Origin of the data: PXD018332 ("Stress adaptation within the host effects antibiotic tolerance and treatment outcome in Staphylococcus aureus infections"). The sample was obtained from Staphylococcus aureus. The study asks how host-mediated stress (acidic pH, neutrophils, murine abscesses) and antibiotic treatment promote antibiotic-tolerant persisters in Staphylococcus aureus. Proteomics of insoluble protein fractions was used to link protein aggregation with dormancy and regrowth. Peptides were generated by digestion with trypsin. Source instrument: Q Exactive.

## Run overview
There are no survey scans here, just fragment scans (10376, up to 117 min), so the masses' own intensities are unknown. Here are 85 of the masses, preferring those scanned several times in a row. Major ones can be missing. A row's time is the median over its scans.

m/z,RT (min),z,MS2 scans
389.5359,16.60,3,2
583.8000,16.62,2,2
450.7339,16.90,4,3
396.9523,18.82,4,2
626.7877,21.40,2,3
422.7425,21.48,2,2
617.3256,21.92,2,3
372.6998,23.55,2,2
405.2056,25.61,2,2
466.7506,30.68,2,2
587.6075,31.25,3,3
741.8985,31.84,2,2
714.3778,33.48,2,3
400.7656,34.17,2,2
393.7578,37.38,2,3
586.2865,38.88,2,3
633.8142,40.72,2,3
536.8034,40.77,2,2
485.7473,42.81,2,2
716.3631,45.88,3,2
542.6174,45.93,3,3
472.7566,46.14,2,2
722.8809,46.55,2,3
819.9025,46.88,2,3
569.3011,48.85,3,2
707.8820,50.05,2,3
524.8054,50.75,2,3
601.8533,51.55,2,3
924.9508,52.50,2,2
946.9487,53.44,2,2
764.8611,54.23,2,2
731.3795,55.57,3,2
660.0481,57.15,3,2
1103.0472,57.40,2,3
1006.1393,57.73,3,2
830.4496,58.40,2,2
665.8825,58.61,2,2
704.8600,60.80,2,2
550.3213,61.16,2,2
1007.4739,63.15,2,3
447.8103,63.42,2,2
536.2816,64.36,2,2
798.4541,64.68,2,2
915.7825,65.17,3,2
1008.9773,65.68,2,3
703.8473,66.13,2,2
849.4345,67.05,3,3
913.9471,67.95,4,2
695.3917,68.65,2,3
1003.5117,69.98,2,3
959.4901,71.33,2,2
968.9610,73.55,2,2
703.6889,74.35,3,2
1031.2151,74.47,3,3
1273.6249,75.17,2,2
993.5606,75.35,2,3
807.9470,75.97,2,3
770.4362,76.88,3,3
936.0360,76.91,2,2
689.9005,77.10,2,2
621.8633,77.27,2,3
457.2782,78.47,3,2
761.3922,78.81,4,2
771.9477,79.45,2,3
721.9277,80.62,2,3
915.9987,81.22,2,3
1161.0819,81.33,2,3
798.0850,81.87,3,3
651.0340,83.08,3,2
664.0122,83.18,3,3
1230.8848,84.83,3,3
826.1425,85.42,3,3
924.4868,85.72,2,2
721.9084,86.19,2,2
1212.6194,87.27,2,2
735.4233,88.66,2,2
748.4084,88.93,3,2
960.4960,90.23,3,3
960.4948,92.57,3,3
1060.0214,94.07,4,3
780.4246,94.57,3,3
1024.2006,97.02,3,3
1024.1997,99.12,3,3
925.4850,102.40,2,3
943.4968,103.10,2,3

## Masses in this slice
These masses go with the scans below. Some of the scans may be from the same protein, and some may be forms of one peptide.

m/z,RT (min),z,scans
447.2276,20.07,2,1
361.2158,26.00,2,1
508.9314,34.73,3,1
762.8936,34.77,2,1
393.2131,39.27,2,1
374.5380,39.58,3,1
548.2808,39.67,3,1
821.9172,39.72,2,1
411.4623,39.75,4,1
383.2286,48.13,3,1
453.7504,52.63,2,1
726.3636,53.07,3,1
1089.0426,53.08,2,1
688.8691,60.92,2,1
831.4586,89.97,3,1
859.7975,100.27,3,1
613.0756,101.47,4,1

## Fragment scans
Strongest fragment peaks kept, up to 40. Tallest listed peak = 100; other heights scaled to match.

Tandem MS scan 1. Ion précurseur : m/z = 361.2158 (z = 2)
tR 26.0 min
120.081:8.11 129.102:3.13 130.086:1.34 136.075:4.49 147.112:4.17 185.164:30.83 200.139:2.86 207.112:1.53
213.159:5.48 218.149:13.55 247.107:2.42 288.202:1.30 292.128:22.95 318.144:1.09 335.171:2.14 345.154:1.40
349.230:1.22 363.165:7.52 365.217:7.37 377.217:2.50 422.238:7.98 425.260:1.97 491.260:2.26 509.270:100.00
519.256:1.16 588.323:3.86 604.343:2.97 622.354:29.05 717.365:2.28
Ranked matches:
1. VISGFAK - 99%
From: Large ribosomal subunit protein uL10 (rplJ, P66048)
Annotated peaks: 147.112 y1+ | 218.149 y2+ | 365.217 y3+ | 422.238 y4+ | 509.270 y5+ | 622.354 y6+ | 213.159 b2+ | 129.102 y1-H2O+ | 130.086 y1-NH3+ | 200.139 y2-H2O+ | 491.260 y5-H2O+ | 604.343 y6-H2O+ | 185.164 a2+ | 292.128 int(SGF) | 363.165 int(SGFA) | 120.081 F immonium

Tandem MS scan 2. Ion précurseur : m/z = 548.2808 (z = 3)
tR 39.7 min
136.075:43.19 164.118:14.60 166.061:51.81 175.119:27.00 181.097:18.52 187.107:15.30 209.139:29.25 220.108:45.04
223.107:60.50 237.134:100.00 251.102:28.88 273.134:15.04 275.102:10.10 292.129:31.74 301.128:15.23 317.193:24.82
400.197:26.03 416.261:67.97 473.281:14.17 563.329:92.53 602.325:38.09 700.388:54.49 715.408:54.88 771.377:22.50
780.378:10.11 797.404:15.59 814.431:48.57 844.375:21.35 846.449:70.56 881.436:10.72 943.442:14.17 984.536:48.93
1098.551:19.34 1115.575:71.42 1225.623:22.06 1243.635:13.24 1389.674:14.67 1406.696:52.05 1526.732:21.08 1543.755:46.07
Ranked matches:
1. VHYQMGLNHFVAAR - 99%
From: Putative aldehyde dehydrogenase (SAV2122, Q99SD6)
Annotated peaks: 175.119 y1+ | 317.193 y3+ | 416.261 y4+ | 563.329 y5+ | 700.388 y6+ | 814.431 y7+ | 984.536 y9+ | 1115.575 y10+ | 1243.635 y11+ | 1406.696 y12+ | 1543.755 y13+ | 237.134 b2+ | 400.197 b3+ | 943.442 b8+ | 797.404 y7-NH3+ | 1098.551 y10-NH3+ | 1389.674 y12-NH3+ | 1526.732 y13-NH3+ | 209.139 a2+ | 273.134 int(HY-CO) | 292.129 int(YQ) | 301.128 int(HY) | 136.075 Y immonium

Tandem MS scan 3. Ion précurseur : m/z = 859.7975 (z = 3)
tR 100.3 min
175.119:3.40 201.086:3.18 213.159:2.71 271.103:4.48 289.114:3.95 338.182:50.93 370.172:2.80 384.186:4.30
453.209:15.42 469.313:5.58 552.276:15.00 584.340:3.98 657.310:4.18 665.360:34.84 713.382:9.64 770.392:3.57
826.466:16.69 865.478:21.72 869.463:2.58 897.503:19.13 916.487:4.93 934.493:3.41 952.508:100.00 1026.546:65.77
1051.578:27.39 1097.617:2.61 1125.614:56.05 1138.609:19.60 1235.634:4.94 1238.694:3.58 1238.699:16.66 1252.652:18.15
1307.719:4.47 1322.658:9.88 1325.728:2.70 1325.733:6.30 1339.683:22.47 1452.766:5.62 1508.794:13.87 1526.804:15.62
Ranked matches:
1. KQLVDEIAEVLSNSVSTVIVDYR - 99%
From: Large ribosomal subunit protein uL10 (rplJ, P66048)
Annotated peaks: 175.119 y1+ | 338.182 y2+ | 453.209 y3+ | 552.276 y4+ | 665.360 y5+ | 865.478 y7+ | 952.508 y8+ | 1051.578 y9+ | 1138.609 y10+ | 1252.652 y11+ | 1339.683 y12+ | 1452.766 y13+ | 469.313 b4+ | 584.340 b5+ | 713.382 b6+ | 826.466 b7+ | 897.503 b8+ | 1026.546 b9+ | 1125.614 b10+ | 1238.699 b11+ | 1325.733 b12+ | 1526.804 b14+ | 934.493 y8-H2O+ | 1235.634 y11-NH3+ | 1322.658 y12-NH3+ | 1307.719 b12-H2O+ | 1508.794 b14-H2O+ | 1097.617 a10+ | 201.086 int(AE) | 213.159 int(LV) | 271.103 int(SNS-H2O) | 289.114 int(SNS)

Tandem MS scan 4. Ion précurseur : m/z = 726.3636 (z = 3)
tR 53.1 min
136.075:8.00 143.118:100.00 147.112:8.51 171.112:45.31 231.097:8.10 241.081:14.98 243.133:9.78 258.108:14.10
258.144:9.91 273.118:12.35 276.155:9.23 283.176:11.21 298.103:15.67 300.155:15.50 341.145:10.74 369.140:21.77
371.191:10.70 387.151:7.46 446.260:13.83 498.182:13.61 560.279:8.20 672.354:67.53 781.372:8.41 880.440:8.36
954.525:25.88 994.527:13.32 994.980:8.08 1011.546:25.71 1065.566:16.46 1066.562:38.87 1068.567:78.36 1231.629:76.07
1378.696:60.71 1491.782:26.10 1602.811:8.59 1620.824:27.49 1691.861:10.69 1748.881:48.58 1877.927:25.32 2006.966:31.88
Ranked matches:
1. GIEEGAELFYGGPGKPEGLEK - 99%
From: Putative aldehyde dehydrogenase (SAV2122, Q99SD6)
Annotated peaks: 147.112 y1+ | 276.155 y2+ | 446.260 y4+ | 672.354 y6+ | 954.525 y9+ | 1011.546 y10+ | 1068.567 y11+ | 1231.629 y12+ | 1378.696 y13+ | 1491.782 y14+ | 1620.824 y15+ | 1691.861 y16+ | 1748.881 y17+ | 1877.927 y18+ | 2006.966 y19+ | 171.112 b2+ | 300.155 b3+ | 258.144 y2-H2O+ | 994.527 y10-NH3+ | 994.980 y19-H2O++ | 781.372 b8-H2O+ | 143.118 a2+ | 243.133 int(IE) | 258.108 int(EGA) | 283.176 int(PGK) | 371.191 int(GAEL) | 387.151 int(EEGA) | 136.075 Y immonium

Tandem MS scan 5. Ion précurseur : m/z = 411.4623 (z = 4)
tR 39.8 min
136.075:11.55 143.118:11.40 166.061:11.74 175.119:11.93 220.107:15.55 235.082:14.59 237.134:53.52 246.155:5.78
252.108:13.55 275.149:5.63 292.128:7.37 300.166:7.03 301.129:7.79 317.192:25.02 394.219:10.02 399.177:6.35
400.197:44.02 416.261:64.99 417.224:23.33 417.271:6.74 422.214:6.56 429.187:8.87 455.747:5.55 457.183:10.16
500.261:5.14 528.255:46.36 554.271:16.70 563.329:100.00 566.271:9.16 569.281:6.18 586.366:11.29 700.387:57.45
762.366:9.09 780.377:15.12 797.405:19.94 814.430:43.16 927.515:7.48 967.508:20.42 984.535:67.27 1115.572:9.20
Same neutral mass as scan 2, in a different charge state and at about the same time. Shared peaks include that scan's y1+, y3+, y4+, y5+, y6+, y7+, y9+ and y10+.
Ranked matches:
1. VHYQMGLNHFVAAR - 99%
From: Putative aldehyde dehydrogenase (SAV2122, Q99SD6)
Annotated peaks: 175.119 y1+ | 246.155 y2+ | 317.192 y3+ | 416.261 y4+ | 563.329 y5+ | 700.387 y6+ | 814.430 y7+ | 927.515 y8+ | 984.535 y9+ | 1115.572 y10+ | 237.134 b2+ | 400.197 b3+ | 528.255 b4+ | 300.166 y3-NH3+ | 797.405 y7-NH3+ | 455.747 y8-NH3++ | 967.508 y9-NH3+ | 500.261 a4+ | 252.108 int(NH) | 292.128 int(YQ) | 301.129 int(HY) | 399.177 int(NHF) | 422.214 int(GLNH) | 429.187 int(HYQ) | 136.075 Y immonium

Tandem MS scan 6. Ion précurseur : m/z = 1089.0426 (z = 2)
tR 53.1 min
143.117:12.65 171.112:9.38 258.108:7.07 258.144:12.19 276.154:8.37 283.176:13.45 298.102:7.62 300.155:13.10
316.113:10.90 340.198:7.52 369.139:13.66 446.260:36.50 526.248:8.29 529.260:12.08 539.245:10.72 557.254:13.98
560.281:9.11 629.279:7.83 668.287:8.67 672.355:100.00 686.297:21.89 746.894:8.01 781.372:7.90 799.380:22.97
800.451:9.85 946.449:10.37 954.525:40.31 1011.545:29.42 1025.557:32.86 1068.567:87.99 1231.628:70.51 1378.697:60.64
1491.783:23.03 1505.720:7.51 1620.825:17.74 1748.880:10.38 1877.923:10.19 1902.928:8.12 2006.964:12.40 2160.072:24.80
Same neutral mass as scan 4, in a different charge state and at about the same time. The peaks in common include scan 4's y11+, y12+, y13+, y14+, y15+, y17+, y18+ and y19+.
Ranked matches:
1. GIEEGAELFYGGPGKPEGLEK - 99%
From: Putative aldehyde dehydrogenase (SAV2122, Q99SD6)
Annotated peaks: 276.154 y2+ | 446.260 y4+ | 672.355 y6+ | 800.451 y7+ | 954.525 y9+ | 1011.545 y10+ | 1068.567 y11+ | 1231.628 y12+ | 1378.697 y13+ | 1491.783 y14+ | 1620.825 y15+ | 1748.880 y17+ | 1877.923 y18+ | 2006.964 y19+ | 171.112 b2+ | 300.155 b3+ | 557.254 b6+ | 686.297 b7+ | 799.380 b8+ | 946.449 b9+ | 1505.720 b15+ | 258.144 y2-H2O+ | 539.245 b6-H2O+ | 668.287 b7-H2O+ | 781.372 b8-H2O+ | 143.117 a2+ | 529.260 a6+ | 258.108 int(EGA) | 283.176 int(PGK) | 298.102 int(EEG-H2O) | 316.113 int(EEG) | 340.198 int(GPGK) | 526.248 int(PEGLE)

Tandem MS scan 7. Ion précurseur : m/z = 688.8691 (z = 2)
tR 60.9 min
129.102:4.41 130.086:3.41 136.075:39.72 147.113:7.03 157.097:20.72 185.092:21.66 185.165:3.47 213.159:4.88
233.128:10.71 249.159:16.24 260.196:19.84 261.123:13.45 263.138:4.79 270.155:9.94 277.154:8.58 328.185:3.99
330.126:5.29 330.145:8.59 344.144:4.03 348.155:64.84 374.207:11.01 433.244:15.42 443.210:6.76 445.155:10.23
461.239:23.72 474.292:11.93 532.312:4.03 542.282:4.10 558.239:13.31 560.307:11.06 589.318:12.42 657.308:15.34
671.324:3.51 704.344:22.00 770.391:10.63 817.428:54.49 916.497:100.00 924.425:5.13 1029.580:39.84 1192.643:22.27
Ranked matches:
1. SPYIVLDDVDIK - 99%
From: Putative aldehyde dehydrogenase (SAV2122, Q99SD6)
Annotated peaks: 147.113 y1+ | 260.196 y2+ | 474.292 y4+ | 589.318 y5+ | 704.344 y6+ | 817.428 y7+ | 916.497 y8+ | 1029.580 y9+ | 1192.643 y10+ | 185.092 b2+ | 348.155 b3+ | 461.239 b4+ | 560.307 b5+ | 129.102 y1-H2O+ | 130.086 y1-NH3+ | 330.145 b3-H2O+ | 157.097 a2+ | 433.244 a4+ | 532.312 a5+ | 185.165 int(IV-CO) | 213.159 int(IV) | 233.128 int(PY-CO) | 249.159 int(YI-CO) | 261.123 int(PY) | 277.154 int(YI) | 328.185 int(VLD) | 344.144 int(LDD) | 374.207 int(PYI) | 443.210 int(VLDD) | 445.155 int(DDVD) | 136.075 Y immonium

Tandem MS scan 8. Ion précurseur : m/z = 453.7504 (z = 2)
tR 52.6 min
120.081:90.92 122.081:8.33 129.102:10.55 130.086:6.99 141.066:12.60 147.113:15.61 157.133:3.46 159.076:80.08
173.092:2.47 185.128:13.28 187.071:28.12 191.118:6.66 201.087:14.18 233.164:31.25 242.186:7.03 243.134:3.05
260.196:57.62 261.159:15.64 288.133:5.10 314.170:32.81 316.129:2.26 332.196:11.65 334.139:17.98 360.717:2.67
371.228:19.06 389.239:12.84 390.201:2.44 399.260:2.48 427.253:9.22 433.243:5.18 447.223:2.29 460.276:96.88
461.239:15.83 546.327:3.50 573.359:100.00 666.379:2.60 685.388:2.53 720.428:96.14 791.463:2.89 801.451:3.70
Ranked matches:
1. DAFLAELK - 99%
From: Putative aldehyde dehydrogenase (SAV2122, Q99SD6)
Annotated peaks: 147.113 y1+ | 260.196 y2+ | 389.239 y3+ | 460.276 y4+ | 573.359 y5+ | 720.428 y6+ | 360.717 y6++ | 791.463 y7+ | 187.071 b2+ | 334.139 b3+ | 447.223 b4+ | 129.102 y1-H2O+ | 130.086 y1-NH3+ | 242.186 y2-H2O+ | 371.228 y3-H2O+ | 316.129 b3-H2O+ | 159.076 a2+ | 157.133 int(LA-CO) | 173.092 int(AE-CO) | 185.128 int(LA) | 201.087 int(AE) | 233.164 int(FL-CO) | 243.134 int(EL) | 261.159 int(FL) | 314.170 int(LAE) | 332.196 int(AFL) | 427.253 int(LAEL) | 461.239 int(FLAE) | 120.081 F immonium

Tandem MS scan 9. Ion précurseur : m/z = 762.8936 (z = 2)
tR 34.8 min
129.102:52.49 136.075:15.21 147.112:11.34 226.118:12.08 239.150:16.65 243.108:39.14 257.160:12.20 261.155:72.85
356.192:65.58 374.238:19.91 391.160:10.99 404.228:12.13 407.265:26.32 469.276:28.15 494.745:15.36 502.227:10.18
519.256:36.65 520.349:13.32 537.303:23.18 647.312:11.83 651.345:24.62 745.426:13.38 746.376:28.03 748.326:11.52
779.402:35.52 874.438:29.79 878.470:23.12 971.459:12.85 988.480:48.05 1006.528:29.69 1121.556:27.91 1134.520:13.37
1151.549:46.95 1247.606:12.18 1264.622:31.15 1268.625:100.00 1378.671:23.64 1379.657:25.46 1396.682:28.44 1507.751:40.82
Ranked matches:
1. KQFDQVQNYINK - 99%
From: Putative aldehyde dehydrogenase (SAV2122, Q99SD6)
Annotated peaks: 147.112 y1+ | 261.155 y2+ | 374.238 y3+ | 537.303 y4+ | 651.345 y5+ | 779.402 y6+ | 878.470 y7+ | 1006.528 y8+ | 1121.556 y9+ | 1268.625 y10+ | 1396.682 y11+ | 257.160 b2+ | 404.228 b3+ | 519.256 b4+ | 647.312 b5+ | 746.376 b6+ | 874.438 b7+ | 988.480 b8+ | 494.745 b8++ | 1151.549 b9+ | 1264.622 b10+ | 1378.671 b11+ | 129.102 y1-H2O+ | 1379.657 y11-NH3+ | 239.150 b2-H2O+ | 502.227 b4-NH3+ | 971.459 b8-NH3+ | 1134.520 b9-NH3+ | 1247.606 b10-NH3+ | 243.108 int(QN) | 356.192 int(QVQ) | 391.160 int(QFD) | 136.075 Y immonium

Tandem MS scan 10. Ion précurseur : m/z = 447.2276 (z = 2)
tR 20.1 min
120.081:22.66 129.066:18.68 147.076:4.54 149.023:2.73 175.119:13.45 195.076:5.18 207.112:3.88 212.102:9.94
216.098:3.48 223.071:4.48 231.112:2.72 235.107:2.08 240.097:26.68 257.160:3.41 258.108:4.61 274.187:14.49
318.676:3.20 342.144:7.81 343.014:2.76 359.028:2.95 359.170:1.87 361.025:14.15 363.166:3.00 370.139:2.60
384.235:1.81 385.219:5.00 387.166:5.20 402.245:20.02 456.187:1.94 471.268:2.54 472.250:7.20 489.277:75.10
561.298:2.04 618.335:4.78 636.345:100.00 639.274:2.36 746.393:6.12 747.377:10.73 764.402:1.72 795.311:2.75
Ranked matches:
1. EQFSQVR - 99%
From: Putative aldehyde dehydrogenase (SAV2122, Q99SD6)
Annotated peaks: 175.119 y1+ | 274.187 y2+ | 402.245 y3+ | 489.277 y4+ | 636.345 y5+ | 318.676 y5++ | 764.402 y6+ | 258.108 b2+ | 257.160 y2-NH3+ | 384.235 y3-H2O+ | 385.219 y3-NH3+ | 471.268 y4-H2O+ | 472.250 y4-NH3+ | 618.335 y5-H2O+ | 746.393 y6-H2O+ | 747.377 y6-NH3+ | 240.097 b2-H2O+ | 387.166 b3-H2O+ | 207.112 int(FS-CO) | 216.098 int(SQ) | 235.107 int(FS) | 363.166 int(QFS) | 120.081 F immonium

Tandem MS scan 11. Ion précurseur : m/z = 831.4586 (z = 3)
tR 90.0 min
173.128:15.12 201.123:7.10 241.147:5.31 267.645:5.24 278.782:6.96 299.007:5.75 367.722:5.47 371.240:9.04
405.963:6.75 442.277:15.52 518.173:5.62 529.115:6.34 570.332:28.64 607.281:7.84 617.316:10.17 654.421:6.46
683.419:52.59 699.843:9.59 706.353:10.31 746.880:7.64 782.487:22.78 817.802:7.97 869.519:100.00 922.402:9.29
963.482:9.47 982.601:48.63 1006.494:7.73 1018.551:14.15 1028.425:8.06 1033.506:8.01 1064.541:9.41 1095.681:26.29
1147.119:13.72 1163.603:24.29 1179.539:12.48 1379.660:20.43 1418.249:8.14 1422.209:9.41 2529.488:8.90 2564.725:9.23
Ranked matches:
1. TVGSLPSHDGLVSM[Oxidation]LLSVLQAPVR - 90%
From: Large ribosomal subunit protein uL10 (rplJ, P66048)
Annotated peaks: 371.240 y3+ | 442.277 y4+ | 570.332 y5+ | 683.419 y6+ | 782.487 y7+ | 869.519 y8+ | 982.601 y9+ | 1095.681 y10+ | 201.123 b2+ | 1064.541 b11+ | 1163.603 b12+ | 1379.660 b14-H2O+ | 746.880 b15-H2O++ | 173.128 a2+ | 607.281 int(PSHDGL)

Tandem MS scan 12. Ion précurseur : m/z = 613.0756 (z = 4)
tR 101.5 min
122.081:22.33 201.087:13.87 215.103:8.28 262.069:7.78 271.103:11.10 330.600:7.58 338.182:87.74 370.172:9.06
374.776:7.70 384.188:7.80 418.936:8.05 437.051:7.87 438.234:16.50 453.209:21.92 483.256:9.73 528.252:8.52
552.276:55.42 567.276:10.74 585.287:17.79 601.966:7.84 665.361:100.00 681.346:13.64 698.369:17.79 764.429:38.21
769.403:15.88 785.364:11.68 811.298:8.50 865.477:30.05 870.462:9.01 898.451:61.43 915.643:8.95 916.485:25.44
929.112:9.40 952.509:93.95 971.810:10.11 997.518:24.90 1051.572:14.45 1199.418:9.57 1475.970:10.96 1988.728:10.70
Against scan 3, the neutral mass is about 128.10 Da lighter. Recurring here: scan 3's y2+, y3+, y4+, y5+, y7+, y8+ and y9+. Shifted by that mass: scan 3's b6+ to 585.287 (b5+ here), b7+ to 698.369 (b6+ here), b8+ to 769.403 (b7+ here), b9+ to 898.451 (b8+ here), b10+ to 997.518 (b9+ here).
Ranked matches:
1. QLVDEIAEVLSNSVSTVIVDYR - 99%
From: Large ribosomal subunit protein uL10 (rplJ, P66048)
Annotated peaks: 338.182 y2+ | 453.209 y3+ | 552.276 y4+ | 665.361 y5+ | 764.429 y6+ | 865.477 y7+ | 952.509 y8+ | 1051.572 y9+ | 585.287 b5+ | 698.369 b6+ | 769.403 b7+ | 898.451 b8+ | 997.518 b9+ | 438.234 b4-H2O+ | 567.276 b5-H2O+ | 681.346 b6-NH3+ | 201.087 int(AE) | 215.103 int(VD)

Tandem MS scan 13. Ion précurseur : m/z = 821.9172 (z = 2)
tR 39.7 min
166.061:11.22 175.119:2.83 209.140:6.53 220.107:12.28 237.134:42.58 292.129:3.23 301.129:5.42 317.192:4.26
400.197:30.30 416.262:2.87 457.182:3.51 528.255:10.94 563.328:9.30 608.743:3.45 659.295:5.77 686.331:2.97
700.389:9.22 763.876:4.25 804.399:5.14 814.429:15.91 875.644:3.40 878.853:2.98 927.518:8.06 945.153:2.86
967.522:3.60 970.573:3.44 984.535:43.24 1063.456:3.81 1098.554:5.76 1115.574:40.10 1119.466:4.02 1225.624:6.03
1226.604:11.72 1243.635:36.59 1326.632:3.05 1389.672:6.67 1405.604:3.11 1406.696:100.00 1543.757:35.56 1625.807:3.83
Same neutral mass as scan 5, in a different charge state and at about the same time. The peaks in common include that scan's y3+, y4+, y5+, y6+, y7+, y8+, y9+ and y10+.
Ranked matches:
1. VHYQMGLNHFVAAR - 99%
From: Putative aldehyde dehydrogenase (SAV2122, Q99SD6)
Annotated peaks: 175.119 y1+ | 317.192 y3+ | 416.262 y4+ | 563.328 y5+ | 700.389 y6+ | 814.429 y7+ | 927.518 y8+ | 984.535 y9+ | 1115.574 y10+ | 1243.635 y11+ | 1406.696 y12+ | 1543.757 y13+ | 237.134 b2+ | 400.197 b3+ | 528.255 b4+ | 659.295 b5+ | 1326.632 b11+ | 1098.554 y10-NH3+ | 1226.604 y11-NH3+ | 1389.672 y12-NH3+ | 209.140 a2+ | 292.129 int(YQ) | 301.129 int(HY)

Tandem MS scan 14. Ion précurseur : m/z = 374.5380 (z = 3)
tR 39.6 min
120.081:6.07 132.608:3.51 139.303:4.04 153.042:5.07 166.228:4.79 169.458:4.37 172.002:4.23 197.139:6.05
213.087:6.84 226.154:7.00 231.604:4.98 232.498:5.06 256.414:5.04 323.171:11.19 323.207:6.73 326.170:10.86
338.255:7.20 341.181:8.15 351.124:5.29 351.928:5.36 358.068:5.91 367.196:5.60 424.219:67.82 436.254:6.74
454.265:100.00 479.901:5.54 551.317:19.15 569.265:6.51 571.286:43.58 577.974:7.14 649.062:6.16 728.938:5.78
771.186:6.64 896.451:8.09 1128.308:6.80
Ranked matches:
1. KPDLPFGGYK - 99%
From: Putative aldehyde dehydrogenase (SAV2122, Q99SD6)
Annotated peaks: 367.196 y3+ | 424.219 y4+ | 571.286 y5+ | 896.451 y8+ | 226.154 b2+ | 341.181 b3+ | 454.265 b4+ | 551.317 b5+ | 323.171 b3-H2O+ | 436.254 b4-H2O+ | 213.087 int(PD) | 326.170 int(PDL) | 120.081 F immonium

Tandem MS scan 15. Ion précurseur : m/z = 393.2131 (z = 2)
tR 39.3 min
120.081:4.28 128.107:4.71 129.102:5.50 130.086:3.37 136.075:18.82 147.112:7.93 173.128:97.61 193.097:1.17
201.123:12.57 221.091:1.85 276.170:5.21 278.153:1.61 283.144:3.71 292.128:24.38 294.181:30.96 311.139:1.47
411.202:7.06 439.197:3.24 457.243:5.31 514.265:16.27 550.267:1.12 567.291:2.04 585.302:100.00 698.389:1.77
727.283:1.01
Ranked matches:
1. SIAGYFK - 99%
From: Putative aldehyde dehydrogenase (SAV2122, Q99SD6)
Annotated peaks: 147.112 y1+ | 294.181 y2+ | 457.243 y3+ | 514.265 y4+ | 585.302 y5+ | 698.389 y6+ | 201.123 b2+ | 129.102 y1-H2O+ | 130.086 y1-NH3+ | 276.170 y2-H2O+ | 173.128 a2+ | 193.097 int(GY-CO) | 221.091 int(GY) | 283.144 int(YF-CO) | 292.128 int(AGY) | 311.139 int(YF) | 439.197 int(AGYF) | 120.081 F immonium | 136.075 Y immonium

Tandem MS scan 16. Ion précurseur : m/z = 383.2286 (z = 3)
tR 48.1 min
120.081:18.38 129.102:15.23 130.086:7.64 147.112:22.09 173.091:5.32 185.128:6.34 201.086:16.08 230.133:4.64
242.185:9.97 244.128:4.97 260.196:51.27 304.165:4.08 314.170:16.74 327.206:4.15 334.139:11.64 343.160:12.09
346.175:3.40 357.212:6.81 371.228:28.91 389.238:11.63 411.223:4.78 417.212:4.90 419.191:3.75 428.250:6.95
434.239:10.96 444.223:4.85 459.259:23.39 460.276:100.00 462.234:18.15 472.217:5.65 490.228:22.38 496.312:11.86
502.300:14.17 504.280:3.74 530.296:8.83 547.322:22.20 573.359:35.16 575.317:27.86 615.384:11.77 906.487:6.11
Against scan 8, the neutral mass is about 241.18 Da heavier. Recurring here: scan 8's y1+, y2+, y3+, y4+ and y5+. Moved by the same mass: that scan's b2+ to 428.250 (b4+ here), b3+ to 575.317 (b5+ here).
Ranked matches:
1. IKDAFLAELK - 99%
From: Putative aldehyde dehydrogenase (SAV2122, Q99SD6)
Annotated peaks: 147.112 y1+ | 260.196 y2+ | 389.238 y3+ | 460.276 y4+ | 573.359 y5+ | 906.487 y8+ | 242.185 b2+ | 357.212 b3+ | 428.250 b4+ | 575.317 b5+ | 129.102 y1-H2O+ | 130.086 y1-NH3+ | 371.228 y3-H2O+ | 411.223 b4-NH3+ | 547.322 a5+ | 173.091 int(AE-CO) | 185.128 int(LA) | 201.086 int(AE) | 244.128 int(KD) | 314.170 int(LAE) | 334.139 int(DAF) | 462.234 int(KDAF) | 120.081 F immonium

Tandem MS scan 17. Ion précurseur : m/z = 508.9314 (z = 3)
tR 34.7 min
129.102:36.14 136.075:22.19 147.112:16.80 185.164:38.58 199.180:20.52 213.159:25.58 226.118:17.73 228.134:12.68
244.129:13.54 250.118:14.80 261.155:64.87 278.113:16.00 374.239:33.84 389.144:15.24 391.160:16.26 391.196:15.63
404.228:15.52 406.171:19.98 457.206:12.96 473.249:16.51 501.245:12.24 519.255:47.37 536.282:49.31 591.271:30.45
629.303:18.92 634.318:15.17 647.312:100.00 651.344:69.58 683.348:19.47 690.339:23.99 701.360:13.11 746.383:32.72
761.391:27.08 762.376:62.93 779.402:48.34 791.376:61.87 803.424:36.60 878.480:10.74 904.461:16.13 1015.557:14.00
The same neutral mass as scan 9, at another charge and at about the same time. Recurring here: scan 9's b4+, b5+, b6+, y1+, y2+, y3+, y5+ and y6+.
Ranked matches:
1. KQFDQVQNYINK - 99%
From: Putative aldehyde dehydrogenase (SAV2122, Q99SD6)
Annotated peaks: 147.112 y1+ | 261.155 y2+ | 374.239 y3+ | 651.344 y5+ | 779.402 y6+ | 404.228 b3+ | 519.255 b4+ | 647.312 b5+ | 746.383 b6+ | 129.102 y1-H2O+ | 244.129 y2-NH3+ | 634.318 y5-NH3+ | 762.376 y6-NH3+ | 501.245 b4-H2O+ | 629.303 b5-H2O+ | 228.134 int(QV) | 250.118 int(NY-CO) | 278.113 int(NY) | 391.160 int(QFD) | 391.196 int(NYI) | 406.171 int(QNY) | 136.075 Y immonium

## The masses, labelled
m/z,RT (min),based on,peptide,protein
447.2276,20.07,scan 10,EQFSQVR,SAV2122
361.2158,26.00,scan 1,VISGFAK,rplJ
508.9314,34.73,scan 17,KQFDQVQNYINK,SAV2122
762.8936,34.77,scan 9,KQFDQVQNYINK,SAV2122
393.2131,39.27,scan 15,SIAGYFK,SAV2122
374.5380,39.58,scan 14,KPDLPFGGYK,SAV2122
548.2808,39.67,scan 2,VHYQMGLNHFVAAR,SAV2122
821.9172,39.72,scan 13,VHYQMGLNHFVAAR,SAV2122
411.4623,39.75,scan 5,VHYQMGLNHFVAAR,SAV2122
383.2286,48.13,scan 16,IKDAFLAELK,SAV2122
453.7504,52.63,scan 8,DAFLAELK,SAV2122
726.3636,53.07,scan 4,GIEEGAELFYGGPGKPEGLEK,SAV2122
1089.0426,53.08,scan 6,GIEEGAELFYGGPGKPEGLEK,SAV2122
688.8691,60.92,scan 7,SPYIVLDDVDIK,SAV2122
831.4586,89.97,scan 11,TVGSLPSHDGLVSM[Oxidation]LLSVLQAPVR,rplJ
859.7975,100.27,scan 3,KQLVDEIAEVLSNSVSTVIVDYR,rplJ
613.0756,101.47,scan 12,QLVDEIAEVLSNSVSTVIVDYR,rplJ

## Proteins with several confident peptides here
- Scans 1, 3, 11 and 12: 4 peptides of Large ribosomal subunit protein uL10 (rplJ, P66048). These scans cover residues 9-31, 95-101 and 125-148 of its 166 residues.
- Scans 2, 4, 5, 6, 7, 8, 9, 10, 13, 14, 15, 16 and 17: 9 peptides of Putative aldehyde dehydrogenase (SAV2122, Q99SD6). These scans cover residues 102-115, 250-261, 291-307, 325-357, 439-448 and 469-475 of its 475 residues.